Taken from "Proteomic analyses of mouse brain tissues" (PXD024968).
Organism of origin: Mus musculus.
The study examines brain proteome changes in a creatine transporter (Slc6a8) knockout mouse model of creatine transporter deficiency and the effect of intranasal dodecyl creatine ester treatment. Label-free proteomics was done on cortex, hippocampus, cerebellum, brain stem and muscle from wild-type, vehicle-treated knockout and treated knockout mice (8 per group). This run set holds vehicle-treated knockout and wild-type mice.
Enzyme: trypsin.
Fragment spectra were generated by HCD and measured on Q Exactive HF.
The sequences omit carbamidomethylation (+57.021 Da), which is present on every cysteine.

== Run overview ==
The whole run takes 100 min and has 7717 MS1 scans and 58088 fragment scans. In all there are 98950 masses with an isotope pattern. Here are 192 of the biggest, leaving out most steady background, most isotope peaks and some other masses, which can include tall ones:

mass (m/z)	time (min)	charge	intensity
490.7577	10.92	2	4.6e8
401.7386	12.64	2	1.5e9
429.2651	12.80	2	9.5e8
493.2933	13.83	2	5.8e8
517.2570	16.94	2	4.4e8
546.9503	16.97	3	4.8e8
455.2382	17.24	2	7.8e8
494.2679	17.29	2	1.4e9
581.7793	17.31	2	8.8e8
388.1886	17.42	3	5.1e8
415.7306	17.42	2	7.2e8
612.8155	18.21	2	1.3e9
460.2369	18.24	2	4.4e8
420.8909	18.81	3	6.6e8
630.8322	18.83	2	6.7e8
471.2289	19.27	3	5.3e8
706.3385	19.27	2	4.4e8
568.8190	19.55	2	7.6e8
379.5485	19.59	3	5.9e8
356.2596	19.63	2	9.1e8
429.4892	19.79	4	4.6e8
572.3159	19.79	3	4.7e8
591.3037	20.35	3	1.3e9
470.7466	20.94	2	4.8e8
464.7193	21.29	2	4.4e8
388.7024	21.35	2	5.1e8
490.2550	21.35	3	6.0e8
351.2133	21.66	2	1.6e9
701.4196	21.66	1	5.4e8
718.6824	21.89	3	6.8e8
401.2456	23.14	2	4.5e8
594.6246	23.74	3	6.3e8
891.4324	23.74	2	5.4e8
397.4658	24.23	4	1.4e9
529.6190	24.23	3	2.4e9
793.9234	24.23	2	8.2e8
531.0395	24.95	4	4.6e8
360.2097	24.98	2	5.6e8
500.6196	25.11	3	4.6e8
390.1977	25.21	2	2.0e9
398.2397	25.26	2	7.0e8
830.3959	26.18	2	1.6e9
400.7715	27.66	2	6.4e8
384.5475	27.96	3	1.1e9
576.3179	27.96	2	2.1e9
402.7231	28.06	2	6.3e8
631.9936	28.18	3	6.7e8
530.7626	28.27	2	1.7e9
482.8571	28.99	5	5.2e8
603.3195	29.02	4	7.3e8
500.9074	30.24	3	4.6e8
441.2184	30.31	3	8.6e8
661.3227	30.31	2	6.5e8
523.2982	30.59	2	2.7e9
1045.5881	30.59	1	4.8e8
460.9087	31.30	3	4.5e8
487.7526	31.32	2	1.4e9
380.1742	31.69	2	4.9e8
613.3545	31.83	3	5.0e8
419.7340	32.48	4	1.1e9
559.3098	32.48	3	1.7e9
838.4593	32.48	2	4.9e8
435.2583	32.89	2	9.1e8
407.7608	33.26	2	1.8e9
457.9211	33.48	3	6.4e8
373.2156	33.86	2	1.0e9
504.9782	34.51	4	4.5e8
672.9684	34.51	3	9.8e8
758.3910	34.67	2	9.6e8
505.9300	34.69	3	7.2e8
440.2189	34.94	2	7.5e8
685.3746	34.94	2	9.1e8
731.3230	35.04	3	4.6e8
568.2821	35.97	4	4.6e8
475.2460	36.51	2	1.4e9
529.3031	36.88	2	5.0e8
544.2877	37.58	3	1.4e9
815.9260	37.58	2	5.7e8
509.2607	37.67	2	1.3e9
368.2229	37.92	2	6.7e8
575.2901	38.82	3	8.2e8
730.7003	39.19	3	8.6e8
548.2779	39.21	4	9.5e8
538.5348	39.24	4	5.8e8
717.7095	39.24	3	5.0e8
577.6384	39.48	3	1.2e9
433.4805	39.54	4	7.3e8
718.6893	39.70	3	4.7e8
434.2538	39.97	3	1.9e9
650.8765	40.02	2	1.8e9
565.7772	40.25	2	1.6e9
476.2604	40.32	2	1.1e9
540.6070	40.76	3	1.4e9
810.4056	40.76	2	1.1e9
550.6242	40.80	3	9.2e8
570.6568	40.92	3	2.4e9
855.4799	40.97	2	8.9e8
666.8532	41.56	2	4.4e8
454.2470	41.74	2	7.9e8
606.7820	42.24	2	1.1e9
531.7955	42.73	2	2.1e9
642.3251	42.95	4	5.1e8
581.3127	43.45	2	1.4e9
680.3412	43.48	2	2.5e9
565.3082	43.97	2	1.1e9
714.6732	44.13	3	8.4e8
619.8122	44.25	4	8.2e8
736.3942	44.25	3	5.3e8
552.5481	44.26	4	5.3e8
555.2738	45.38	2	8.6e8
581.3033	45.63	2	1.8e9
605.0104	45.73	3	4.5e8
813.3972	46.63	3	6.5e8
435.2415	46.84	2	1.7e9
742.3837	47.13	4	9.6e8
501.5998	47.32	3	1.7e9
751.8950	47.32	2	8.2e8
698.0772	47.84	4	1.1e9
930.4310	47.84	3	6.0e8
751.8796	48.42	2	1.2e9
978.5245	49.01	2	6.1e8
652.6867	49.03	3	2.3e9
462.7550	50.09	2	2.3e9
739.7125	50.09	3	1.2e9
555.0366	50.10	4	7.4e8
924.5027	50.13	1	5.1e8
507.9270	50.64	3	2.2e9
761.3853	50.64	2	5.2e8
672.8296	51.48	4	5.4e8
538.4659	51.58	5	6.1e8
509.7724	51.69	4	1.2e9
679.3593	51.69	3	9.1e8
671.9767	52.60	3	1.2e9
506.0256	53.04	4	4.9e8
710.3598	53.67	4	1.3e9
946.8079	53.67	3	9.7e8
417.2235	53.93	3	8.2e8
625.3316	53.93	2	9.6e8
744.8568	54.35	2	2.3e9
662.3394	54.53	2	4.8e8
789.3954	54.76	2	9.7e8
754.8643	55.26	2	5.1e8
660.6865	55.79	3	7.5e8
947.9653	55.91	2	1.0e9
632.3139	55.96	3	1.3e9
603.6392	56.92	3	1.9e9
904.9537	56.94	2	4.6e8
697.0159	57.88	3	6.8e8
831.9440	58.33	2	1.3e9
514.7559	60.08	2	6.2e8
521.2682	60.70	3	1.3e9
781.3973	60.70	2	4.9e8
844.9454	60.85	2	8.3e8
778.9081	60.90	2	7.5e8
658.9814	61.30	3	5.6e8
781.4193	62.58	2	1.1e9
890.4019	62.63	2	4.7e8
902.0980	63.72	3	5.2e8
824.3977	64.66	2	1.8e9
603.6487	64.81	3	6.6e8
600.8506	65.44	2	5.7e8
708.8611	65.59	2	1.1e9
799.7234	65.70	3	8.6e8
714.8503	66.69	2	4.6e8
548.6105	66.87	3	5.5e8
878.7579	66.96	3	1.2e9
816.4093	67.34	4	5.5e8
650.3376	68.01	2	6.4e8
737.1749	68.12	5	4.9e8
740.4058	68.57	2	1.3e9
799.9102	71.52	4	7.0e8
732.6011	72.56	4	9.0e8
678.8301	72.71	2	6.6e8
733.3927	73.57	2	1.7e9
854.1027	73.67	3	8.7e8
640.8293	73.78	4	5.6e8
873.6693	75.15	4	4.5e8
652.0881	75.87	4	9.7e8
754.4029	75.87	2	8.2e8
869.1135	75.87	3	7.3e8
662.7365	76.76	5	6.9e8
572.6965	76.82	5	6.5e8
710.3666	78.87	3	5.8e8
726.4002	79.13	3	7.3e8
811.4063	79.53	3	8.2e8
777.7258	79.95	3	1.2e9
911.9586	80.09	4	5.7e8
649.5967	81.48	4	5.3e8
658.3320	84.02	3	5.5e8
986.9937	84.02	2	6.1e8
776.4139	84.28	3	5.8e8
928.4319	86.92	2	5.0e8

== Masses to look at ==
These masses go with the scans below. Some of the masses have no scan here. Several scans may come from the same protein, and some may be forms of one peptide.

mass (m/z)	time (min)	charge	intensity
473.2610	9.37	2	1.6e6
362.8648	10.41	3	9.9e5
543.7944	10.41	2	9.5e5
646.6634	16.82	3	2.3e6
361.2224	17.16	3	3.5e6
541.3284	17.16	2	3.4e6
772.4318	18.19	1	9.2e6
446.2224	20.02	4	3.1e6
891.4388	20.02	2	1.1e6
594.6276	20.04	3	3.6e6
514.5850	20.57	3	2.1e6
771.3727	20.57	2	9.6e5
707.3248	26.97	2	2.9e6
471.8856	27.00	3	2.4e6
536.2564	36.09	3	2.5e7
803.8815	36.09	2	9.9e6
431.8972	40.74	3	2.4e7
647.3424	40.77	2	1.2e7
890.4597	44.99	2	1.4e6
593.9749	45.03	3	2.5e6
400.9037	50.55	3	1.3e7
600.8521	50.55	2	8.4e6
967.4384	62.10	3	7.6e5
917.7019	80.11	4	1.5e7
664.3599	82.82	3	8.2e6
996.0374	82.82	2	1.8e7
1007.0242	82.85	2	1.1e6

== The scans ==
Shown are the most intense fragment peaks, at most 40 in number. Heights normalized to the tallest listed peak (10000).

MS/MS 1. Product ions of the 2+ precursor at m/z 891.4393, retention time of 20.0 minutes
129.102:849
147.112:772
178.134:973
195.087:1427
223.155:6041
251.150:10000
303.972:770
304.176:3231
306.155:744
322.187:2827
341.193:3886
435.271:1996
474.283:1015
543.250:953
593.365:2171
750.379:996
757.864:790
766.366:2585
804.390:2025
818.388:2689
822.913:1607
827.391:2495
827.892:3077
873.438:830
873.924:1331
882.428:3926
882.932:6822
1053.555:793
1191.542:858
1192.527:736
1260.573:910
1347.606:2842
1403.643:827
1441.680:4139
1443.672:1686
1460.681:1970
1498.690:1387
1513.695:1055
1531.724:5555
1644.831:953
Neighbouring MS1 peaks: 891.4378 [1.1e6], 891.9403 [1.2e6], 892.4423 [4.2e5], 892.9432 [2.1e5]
Matched peaks: y1 (147.112), y3 (341.193), y5 (543.250), y11 (1260.573), y12 (1347.606), y13 (1460.681), y14 (1531.724), y14++ (766.366), y15 (1644.831), y15++ (822.913), b2 (251.150), b3 (322.187), b4 (435.271), b7 (750.379), b9 (1053.555), b13 (1441.680), b14 (1498.690), b15++ (818.388), y1-H2O (129.102), y13-NH3 (1443.672), y14-H2O (1513.695), y14-NH3++ (757.864), b3-H2O (304.176), a2 (223.155), precursor-H2O++ (882.428), precursor-NH3++ (882.932), internal GH (195.087)
Hits:
* HLALSNNFRGESDGHK	99%
Source protein: Titin (Ttn, A2ASS6)

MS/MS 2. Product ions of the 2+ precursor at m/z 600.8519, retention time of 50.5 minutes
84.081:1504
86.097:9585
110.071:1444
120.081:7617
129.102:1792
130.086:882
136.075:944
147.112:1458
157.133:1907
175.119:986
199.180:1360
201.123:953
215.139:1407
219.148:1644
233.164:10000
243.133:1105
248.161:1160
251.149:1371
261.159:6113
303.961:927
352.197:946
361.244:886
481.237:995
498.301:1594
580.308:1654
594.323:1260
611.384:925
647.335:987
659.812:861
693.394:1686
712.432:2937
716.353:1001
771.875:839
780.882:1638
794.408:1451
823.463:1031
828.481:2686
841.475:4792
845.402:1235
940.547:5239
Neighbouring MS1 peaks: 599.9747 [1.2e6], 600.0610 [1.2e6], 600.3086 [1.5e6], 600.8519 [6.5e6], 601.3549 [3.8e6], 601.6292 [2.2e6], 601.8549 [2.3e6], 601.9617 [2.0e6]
Matched peaks: y1 (147.112), y2 (248.161), y3 (361.244), y4 (498.301), y5 (611.384), y6 (712.432), y7 (841.475), y8 (940.547), b2 (261.159), y1-H2O (129.102), y1-NH3 (130.086), y7-H2O (823.463), a2 (233.164), internal TL (215.139), internal LH (251.149), internal TLH (352.197), internal ETLH (481.237), immonium K-NH3 (84.081), immonium L/I (86.097), immonium H (110.071), immonium F (120.081)
Hits:
* LFVETLHITK	99%
Source protein: Titin (Ttn, A2ASS6)

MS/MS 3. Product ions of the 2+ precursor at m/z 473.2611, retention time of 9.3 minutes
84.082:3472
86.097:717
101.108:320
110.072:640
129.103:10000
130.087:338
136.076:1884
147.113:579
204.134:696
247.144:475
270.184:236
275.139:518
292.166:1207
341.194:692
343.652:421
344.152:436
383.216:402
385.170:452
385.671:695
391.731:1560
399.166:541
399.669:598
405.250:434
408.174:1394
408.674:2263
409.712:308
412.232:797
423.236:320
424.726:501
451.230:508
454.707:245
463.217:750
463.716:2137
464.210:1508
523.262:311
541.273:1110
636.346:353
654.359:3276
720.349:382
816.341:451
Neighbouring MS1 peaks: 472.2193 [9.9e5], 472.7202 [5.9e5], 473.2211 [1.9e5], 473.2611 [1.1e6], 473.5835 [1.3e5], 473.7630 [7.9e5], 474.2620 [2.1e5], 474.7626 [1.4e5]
Matched peaks: y1 (147.113), y2 (204.134), y3 (341.194), y4 (412.232), y5 (541.273), y6 (654.359), y7++ (391.731), b2 (292.166), b3 (405.250), y1-H2O (129.103), y1-NH3 (130.087), y5-H2O (523.262), y6-H2O (636.346), y7-NH3++ (383.216), b2-NH3 (275.139), internal IEAH (451.230), immonium K-NH3 (84.082), immonium L/I (86.097), immonium K (101.108), immonium H (110.072), immonium Y (136.076)
Hits:
* YKIEAHGK	99%
Source protein: Titin (Ttn, A2ASS6)

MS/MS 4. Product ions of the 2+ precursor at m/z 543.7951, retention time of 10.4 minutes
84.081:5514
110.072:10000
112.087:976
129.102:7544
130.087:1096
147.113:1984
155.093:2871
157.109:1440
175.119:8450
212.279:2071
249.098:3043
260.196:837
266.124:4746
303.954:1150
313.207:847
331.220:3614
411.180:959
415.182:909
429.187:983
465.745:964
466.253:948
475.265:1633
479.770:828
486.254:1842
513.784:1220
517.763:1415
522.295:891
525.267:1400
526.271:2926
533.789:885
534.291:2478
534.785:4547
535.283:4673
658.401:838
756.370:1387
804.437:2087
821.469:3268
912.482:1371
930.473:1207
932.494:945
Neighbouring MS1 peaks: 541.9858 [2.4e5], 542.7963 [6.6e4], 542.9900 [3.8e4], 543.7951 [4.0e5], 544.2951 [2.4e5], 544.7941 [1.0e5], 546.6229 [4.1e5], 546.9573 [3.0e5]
Matched peaks: y1 (175.119), y2 (331.220), y5 (658.401), y6 (821.469), y7++ (475.265), b2 (266.124), b3 (429.187), b6 (756.370), y1-H2O (157.109), y6-NH3 (804.437), y7-NH3 (932.494), b2-NH3 (249.098), b3-H2O (411.180), precursor-H2O++ (534.785), precursor-NH3++ (535.283), immonium H (110.072), immonium R-NH3 (112.087)
Hits:
* HQYVVERR	99%
Source protein: Titin (Ttn, A2ASS6)

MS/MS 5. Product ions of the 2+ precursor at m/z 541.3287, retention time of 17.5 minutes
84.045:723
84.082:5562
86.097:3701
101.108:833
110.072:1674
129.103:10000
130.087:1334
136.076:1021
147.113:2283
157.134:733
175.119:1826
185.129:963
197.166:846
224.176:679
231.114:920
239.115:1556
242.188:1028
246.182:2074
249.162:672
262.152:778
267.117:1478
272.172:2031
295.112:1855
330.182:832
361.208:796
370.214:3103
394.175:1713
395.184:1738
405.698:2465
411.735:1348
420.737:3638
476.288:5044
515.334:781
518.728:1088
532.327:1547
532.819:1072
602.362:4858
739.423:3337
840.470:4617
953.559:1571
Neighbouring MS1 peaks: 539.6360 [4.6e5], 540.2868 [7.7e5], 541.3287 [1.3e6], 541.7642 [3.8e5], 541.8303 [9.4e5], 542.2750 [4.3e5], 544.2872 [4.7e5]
Matched peaks: y1 (175.119), y4 (515.334), y5 (602.362), y6 (739.423), y6++ (370.214), y7 (840.470), y7++ (420.737), y8 (953.559), b2 (242.188), y6-H2O++ (361.208), y7-H2O++ (411.735), b2-H2O (224.176), a1 (101.108), precursor-H2O++ (532.327), precursor-NH3++ (532.819), internal TH (239.115), immonium K-NH3 (84.082), immonium L/I (86.097), immonium H (110.072)
Hits:
* KLTHSLNIR	99%
Source protein: Titin (Ttn, A2ASS6)

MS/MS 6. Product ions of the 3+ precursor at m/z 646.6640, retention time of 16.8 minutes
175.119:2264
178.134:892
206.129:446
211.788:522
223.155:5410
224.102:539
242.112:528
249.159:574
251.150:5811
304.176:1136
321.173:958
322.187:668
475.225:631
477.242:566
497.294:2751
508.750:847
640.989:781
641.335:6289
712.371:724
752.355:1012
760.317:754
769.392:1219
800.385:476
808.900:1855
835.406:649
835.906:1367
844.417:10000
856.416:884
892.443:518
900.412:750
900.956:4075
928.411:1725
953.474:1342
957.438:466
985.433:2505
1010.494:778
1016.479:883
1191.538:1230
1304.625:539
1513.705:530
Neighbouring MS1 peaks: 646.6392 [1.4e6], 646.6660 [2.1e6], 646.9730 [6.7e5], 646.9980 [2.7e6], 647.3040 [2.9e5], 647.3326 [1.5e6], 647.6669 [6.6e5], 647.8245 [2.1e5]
Against scan 1, the neutral mass is about 156.11 Da heavier. The peaks in common include scan 1's b2 and b3. Shifted by that mass, divided by the ion's charge: that scan's y3 to 497.294 (y4 here), y14++ to 844.417 (y15++ here), y15++ to 900.956 (y16++ here).
Matched peaks: y1 (175.119), y4 (497.294), y13++ (752.355), y14++ (808.900), y15++ (844.417), y16++ (900.956), b2 (251.150), b3 (322.187), y14-NH3++ (800.385), y15-H2O++ (835.406), y15-NH3++ (835.906), y16-NH3++ (892.443), b3-H2O (304.176), a2 (223.155), precursor-NH3+++ (640.989)
Hits:
* HLALSNNFRGESDGHKR	90%
Source protein: Titin (Ttn, A2ASS6)

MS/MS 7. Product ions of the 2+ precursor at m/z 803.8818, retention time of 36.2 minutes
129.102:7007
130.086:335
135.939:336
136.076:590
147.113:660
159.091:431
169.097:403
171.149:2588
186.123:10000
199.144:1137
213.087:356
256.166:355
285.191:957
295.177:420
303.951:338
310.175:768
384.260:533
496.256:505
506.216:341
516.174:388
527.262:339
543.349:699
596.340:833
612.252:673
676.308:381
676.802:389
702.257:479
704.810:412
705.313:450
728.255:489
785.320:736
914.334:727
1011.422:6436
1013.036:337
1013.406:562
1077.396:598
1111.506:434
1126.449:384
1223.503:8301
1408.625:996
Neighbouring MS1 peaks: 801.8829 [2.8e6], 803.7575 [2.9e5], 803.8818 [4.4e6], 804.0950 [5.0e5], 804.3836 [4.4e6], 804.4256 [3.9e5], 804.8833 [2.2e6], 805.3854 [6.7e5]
Matched peaks: y1 (147.113), y2 (310.175), y3 (496.256), y5 (785.320), y7 (1011.422), y7++ (506.216), y8 (1126.449), y9 (1223.503), y9++ (612.252), y10++ (676.308), y11 (1408.625), y11++ (704.810), b2 (199.144), b3 (256.166), b4 (384.260), b6 (596.340), b10 (1111.506), y1-H2O (129.102), y1-NH3 (130.086), a2 (171.149), internal GK (186.123), internal PD (213.087), internal VGK (285.191), internal PECE (516.174), internal PECEW (702.257), internal PDPECE (728.255), immonium Y (136.076), immonium W (159.091), y11++ isotope (705.313)
Hits:
* VVGKPDPECEWYK	99%
Source protein: Titin (Ttn, A2ASS6)

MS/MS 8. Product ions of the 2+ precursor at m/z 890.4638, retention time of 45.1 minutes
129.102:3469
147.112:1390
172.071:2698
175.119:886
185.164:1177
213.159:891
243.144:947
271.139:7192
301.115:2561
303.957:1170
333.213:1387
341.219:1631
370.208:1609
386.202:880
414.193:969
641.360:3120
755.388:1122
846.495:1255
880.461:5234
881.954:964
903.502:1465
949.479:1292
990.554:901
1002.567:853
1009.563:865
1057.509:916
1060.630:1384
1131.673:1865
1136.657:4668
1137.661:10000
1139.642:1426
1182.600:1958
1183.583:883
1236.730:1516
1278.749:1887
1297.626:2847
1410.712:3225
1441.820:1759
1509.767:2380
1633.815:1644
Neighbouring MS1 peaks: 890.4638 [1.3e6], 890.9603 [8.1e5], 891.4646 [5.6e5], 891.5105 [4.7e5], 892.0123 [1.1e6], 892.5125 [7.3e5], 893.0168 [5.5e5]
Matched peaks: y1 (147.112), y3 (333.213), y10 (1182.600), y11 (1297.626), y12 (1410.712), y13 (1509.767), y13++ (755.388), b2 (172.071), b3 (271.139), b4 (370.208), b15 (1633.815), y1-H2O (129.102), a3 (243.144), precursor-NH3++ (881.954)
Hits:
* NGVVLDSNDKYEISVK	90%
Source protein: Titin (Ttn, A2ASS6)

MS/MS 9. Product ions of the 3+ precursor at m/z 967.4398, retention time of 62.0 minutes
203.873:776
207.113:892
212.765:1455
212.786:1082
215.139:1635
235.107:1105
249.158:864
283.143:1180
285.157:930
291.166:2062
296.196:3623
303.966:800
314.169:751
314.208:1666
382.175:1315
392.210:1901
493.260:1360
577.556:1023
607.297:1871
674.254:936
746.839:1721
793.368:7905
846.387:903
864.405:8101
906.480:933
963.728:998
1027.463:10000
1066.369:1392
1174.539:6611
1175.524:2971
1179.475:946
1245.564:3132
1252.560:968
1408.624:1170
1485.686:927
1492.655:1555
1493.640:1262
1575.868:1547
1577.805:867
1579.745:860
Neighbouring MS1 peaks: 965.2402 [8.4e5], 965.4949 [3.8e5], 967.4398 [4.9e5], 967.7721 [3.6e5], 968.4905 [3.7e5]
Matched peaks: y3 (291.166), y4 (392.210), y5 (493.260), y6 (607.297), y8 (793.368), y9 (864.405), y10 (1027.463), y11 (1174.539), y12 (1245.564), y13 (1408.624), b2 (215.139), b3 (314.208), b13 (1492.655), b13++ (746.839), y9-H2O (846.387), b3-H2O (296.196), internal YA-CO (207.113), internal YA (235.107), internal YAF (382.175)
Hits:
* LTVLNM[Oxidation]MKDDEGEYAFYAGENTTSGK	45%
* LTVLNMM[Oxidation]KDDEGEYAFYAGENTTSGK	40%
The doubt is over which residue is modified.
Source protein: Titin (Ttn, A2ASS6)

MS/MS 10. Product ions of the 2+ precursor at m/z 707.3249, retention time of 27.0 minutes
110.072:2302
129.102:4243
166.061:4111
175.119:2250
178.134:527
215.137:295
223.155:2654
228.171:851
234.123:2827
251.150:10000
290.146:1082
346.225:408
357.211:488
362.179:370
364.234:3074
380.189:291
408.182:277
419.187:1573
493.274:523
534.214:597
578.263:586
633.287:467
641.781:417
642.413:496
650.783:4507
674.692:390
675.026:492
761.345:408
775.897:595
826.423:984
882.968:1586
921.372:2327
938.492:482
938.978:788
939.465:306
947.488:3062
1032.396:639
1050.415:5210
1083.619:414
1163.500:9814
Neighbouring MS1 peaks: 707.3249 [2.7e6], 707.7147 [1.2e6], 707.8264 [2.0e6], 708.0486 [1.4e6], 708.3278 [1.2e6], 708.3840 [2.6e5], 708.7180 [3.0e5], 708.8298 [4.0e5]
Matched peaks: y1 (175.119), y2 (290.146), y3 (419.187), y4 (534.214), y5 (633.287), y6 (761.345), y7 (921.372), y8 (1050.415), y9 (1163.500), y10++ (650.783), b2 (251.150), b3 (364.234), b4 (493.274), y8-H2O (1032.396), y10-H2O++ (641.781), b3-H2O (346.225), a2 (223.155), immonium H (110.072)
Hits:
* IHLECQVDEDR	99%
Source protein: Titin (Ttn, A2ASS6)

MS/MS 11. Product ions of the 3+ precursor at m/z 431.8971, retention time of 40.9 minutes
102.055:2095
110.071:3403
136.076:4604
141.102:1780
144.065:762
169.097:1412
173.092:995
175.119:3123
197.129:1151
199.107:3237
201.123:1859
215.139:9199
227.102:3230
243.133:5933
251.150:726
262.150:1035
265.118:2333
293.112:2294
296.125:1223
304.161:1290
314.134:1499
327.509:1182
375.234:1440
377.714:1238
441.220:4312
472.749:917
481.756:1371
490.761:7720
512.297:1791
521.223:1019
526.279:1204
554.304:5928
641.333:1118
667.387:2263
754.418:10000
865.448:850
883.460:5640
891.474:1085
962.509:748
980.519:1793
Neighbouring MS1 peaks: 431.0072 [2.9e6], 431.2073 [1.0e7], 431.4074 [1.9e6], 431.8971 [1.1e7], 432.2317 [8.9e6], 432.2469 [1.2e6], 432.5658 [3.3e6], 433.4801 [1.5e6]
Matched peaks: y1 (175.119), y2 (304.161), y3 (441.220), y4 (554.304), y5 (667.387), y6 (754.418), y6++ (377.714), y7 (883.460), y8 (980.519), y8++ (490.761), y8+++ (327.509), y9++ (526.279), b2 (243.133), y7-H2O (865.448), y8-H2O (962.509), y8-H2O++ (481.756), a2 (215.139), internal AP-CO (141.102), internal AP (169.097), internal PE-CO (199.107), internal SI (201.123), internal PE (227.102), internal LH (251.150), internal PES-H2O (296.125), internal PES (314.134), immonium E (102.055), immonium H (110.071)
Hits:
* LEAPESILHER	99%
Source protein: Titin (Ttn, A2ASS6)

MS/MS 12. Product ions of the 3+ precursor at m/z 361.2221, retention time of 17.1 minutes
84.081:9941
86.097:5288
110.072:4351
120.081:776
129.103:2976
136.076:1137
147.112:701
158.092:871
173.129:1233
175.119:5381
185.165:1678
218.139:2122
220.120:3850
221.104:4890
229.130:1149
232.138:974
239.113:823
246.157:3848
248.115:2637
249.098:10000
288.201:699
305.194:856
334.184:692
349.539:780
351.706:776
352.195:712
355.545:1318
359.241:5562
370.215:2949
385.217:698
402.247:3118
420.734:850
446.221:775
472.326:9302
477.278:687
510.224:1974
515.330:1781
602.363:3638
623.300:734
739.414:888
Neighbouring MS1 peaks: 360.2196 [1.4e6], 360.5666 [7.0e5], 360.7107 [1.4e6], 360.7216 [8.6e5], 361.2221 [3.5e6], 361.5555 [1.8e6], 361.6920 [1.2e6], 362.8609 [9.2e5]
The same neutral mass as scan 5, in a different charge state and at about the same time. The peaks in common include scan 5's y1, y4, y5, y6, y6++ and y7++.
Matched peaks: y1 (175.119), y2 (288.201), y3 (402.247), y4 (515.330), y5 (602.363), y6 (739.414), y6++ (370.215), y7++ (420.734), y8++ (477.278), y1-NH3 (158.092), y3-NH3 (385.217), b4-NH3++ (232.138), precursor-NH3+++ (355.545), internal LTH (352.195), immonium K-NH3 (84.081), immonium L/I (86.097), immonium H (110.072)
Hits:
* KLTHSLNIR	99%
Source protein: Titin (Ttn, A2ASS6)

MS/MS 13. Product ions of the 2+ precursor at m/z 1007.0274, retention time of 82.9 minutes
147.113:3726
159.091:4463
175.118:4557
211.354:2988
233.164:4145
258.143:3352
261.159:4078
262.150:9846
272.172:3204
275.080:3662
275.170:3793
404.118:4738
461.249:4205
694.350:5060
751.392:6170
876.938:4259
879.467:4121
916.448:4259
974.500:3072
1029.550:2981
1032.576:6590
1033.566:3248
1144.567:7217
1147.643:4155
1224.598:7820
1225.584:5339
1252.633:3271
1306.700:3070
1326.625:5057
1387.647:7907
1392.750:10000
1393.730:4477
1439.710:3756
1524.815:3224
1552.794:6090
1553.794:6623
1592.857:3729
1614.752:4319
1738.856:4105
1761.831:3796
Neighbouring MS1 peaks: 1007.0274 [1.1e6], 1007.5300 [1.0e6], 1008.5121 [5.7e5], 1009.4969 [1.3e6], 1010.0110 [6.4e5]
Matched peaks: y1 (147.113), y2 (275.170), y3 (461.249), y9 (1147.643), y12 (1392.750), y14 (1592.857), y15++ (876.938), b2 (261.159), b12 (1326.625), b13 (1439.710), b14 (1552.794), b15 (1738.856), y2-NH3 (258.143), y8-H2O (1032.576), y8-NH3 (1033.566), a2 (233.164), immonium W (159.091), b14 isotope (1553.794)
Hits:
* FLCTVSGTPVIEIIWQK with a sodium ion in place of a proton (+21.982 Da); the site is not settled	90%
Source protein: Titin (Ttn, A2ASS6)

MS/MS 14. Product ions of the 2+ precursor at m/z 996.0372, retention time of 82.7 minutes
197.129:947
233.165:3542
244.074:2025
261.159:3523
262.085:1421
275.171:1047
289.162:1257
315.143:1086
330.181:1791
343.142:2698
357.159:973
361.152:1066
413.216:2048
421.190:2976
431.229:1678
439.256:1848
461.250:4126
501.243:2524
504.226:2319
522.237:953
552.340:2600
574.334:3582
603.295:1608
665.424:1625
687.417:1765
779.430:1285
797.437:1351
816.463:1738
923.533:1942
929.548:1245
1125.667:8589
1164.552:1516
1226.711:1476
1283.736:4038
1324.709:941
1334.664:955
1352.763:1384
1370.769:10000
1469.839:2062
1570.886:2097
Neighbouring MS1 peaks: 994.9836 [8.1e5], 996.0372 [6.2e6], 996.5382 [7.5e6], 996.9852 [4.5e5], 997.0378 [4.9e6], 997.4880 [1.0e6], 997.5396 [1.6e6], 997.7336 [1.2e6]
Compared with scan 13, the neutral mass is about 21.98 Da lighter. The peaks in common include scan 13's b2, y2 and y3. Shifted by that mass: that scan's y9 to 1125.667, y12 to 1370.769, y14 to 1570.886.
Matched peaks: y2 (275.171), y3 (461.250), y4 (574.334), y5 (687.417), y6 (816.463), y7 (929.548), y9 (1125.667), y10 (1226.711), y11 (1283.736), y12 (1370.769), y13 (1469.839), y14 (1570.886), b2 (261.159), b3 (421.190), b4 (522.237), y12-H2O (1352.763), b4-H2O (504.226), b5-H2O (603.295), a2 (233.165), internal PV (197.129), internal CT-H2O (244.074), internal CT (262.085), internal WQ (315.143), internal CTV-H2O (343.142), internal CTV (361.152), internal PVIE (439.256), internal PVIEI (552.340), internal PVIEII (665.424)
Hits:
* FLCTVSGTPVIEIIWQK	99%
Source protein: Titin (Ttn, A2ASS6)

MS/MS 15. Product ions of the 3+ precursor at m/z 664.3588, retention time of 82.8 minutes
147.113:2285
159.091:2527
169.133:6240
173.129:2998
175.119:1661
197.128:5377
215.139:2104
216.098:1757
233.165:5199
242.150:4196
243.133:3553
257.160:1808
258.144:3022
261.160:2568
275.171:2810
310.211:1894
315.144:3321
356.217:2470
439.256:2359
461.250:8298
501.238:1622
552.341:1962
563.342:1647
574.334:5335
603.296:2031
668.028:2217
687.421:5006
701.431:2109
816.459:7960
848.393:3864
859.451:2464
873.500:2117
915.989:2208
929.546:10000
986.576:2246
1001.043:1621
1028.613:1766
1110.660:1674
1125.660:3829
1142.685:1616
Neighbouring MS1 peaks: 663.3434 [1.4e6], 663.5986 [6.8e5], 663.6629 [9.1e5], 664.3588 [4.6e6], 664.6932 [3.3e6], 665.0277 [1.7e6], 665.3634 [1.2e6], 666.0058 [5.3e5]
The same neutral mass as scan 14, at another charge and at about the same time. Recurring here: scan 14's b2, y2, y3, y4, y5, y6, y7 and y9.
Matched peaks: y1 (147.113), y2 (275.171), y3 (461.250), y4 (574.334), y5 (687.421), y6 (816.459), y7 (929.546), y8 (1028.613), y9 (1125.660), b2 (261.160), y2-H2O (257.160), y2-NH3 (258.144), b5-H2O (603.296), b8-H2O (848.393), a2 (233.165), internal PV-CO (169.133), internal PV (197.128), internal IE-CO (215.139), internal IE (243.133), internal PVI (310.211), internal WQ (315.144), internal IEI (356.217), internal PVIE (439.256), internal PVIEI (552.341), immonium W (159.091)
Hits:
* FLCTVSGTPVIEIIWQK	99%
Source protein: Titin (Ttn, A2ASS6)

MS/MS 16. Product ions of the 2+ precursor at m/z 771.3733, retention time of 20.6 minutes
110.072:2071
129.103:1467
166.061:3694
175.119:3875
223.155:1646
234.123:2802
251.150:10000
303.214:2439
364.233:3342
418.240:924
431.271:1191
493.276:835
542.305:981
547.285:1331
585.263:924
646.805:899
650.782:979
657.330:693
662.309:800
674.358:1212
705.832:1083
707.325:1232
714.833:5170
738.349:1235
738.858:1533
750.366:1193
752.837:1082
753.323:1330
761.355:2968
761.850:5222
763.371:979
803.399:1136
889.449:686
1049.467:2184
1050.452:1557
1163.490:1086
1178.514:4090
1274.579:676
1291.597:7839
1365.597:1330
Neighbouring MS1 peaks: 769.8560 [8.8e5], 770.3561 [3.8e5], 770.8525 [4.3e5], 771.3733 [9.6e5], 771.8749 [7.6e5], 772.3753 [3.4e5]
Compared with scan 10, the neutral mass is about 128.10 Da heavier. Shared peaks include that scan's b2, b3 and b4. Shifted by that mass: scan 10's y1 to 303.214 (y2 here), y2 to 418.240 (y3 here), y3 to 547.285 (y4 here), y4 to 662.309 (y5 here), y6 to 889.449 (y7 here).
Matched peaks: y2 (303.214), y3 (418.240), y4 (547.285), y5 (662.309), y7 (889.449), y8 (1049.467), y9 (1178.514), y10 (1291.597), y11++ (714.833), b2 (251.150), b3 (364.233), b4 (493.276), y1-H2O (129.103), y10-NH3 (1274.579), y11-H2O++ (705.832), a2 (223.155), immonium H (110.072)
Hits:
* IHLECQVDEDRK	99%
Source protein: Titin (Ttn, A2ASS6)

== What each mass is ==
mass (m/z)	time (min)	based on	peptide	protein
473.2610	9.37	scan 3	YKIEAHGK	Ttn
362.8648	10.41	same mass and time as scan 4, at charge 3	HQYVVERR	Ttn
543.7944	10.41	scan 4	HQYVVERR	Ttn
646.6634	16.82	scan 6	HLALSNNFRGESDGHKR	Ttn
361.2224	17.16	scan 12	KLTHSLNIR	Ttn
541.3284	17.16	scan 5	KLTHSLNIR	Ttn
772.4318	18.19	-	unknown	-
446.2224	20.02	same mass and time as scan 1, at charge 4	HLALSNNFRGESDGHK	Ttn
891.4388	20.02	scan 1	HLALSNNFRGESDGHK	Ttn
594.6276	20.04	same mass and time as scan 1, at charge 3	HLALSNNFRGESDGHK	Ttn
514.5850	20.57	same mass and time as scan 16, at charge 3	IHLECQVDEDRK	Ttn
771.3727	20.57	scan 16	IHLECQVDEDRK	Ttn
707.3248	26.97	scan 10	IHLECQVDEDR	Ttn
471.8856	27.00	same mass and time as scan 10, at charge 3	IHLECQVDEDR	Ttn
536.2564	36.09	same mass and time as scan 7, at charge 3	VVGKPDPECEWYK	Ttn
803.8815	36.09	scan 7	VVGKPDPECEWYK	Ttn
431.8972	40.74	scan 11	LEAPESILHER	Ttn
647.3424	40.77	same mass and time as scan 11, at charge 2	LEAPESILHER	Ttn
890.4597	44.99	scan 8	NGVVLDSNDKYEISVK	Ttn
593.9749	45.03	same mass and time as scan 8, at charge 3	NGVVLDSNDKYEISVK	Ttn
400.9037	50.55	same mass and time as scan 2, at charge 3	LFVETLHITK	Ttn
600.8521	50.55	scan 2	LFVETLHITK	Ttn
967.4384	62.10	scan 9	LTVLNM[Oxidation]MKDDEGEYAFYAGENTTSGK (site uncertain)	Ttn
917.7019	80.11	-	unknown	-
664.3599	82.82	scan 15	FLCTVSGTPVIEIIWQK	Ttn
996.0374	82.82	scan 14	FLCTVSGTPVIEIIWQK	Ttn
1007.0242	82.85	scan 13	FLCTVSGTPVIEIIWQK with a sodium ion in place of a proton (+21.982 Da) (unlocalised)	Ttn

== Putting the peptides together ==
- Scans 1, 2, 3, 4, 5, 6, 7, 8, 9, 10, 11, 12, 13, 14, 15 and 16: 13 peptides of Titin (Ttn, A2ASS6). These scans cover residues 2107-2119, 2584-2591, 2595-2620, 2664-2680, 2749-2764, 2883-2892, 3026-3034, 3200-3207, 3439-3449, 4458-4474 and 4549-4560 of its 35213 residues.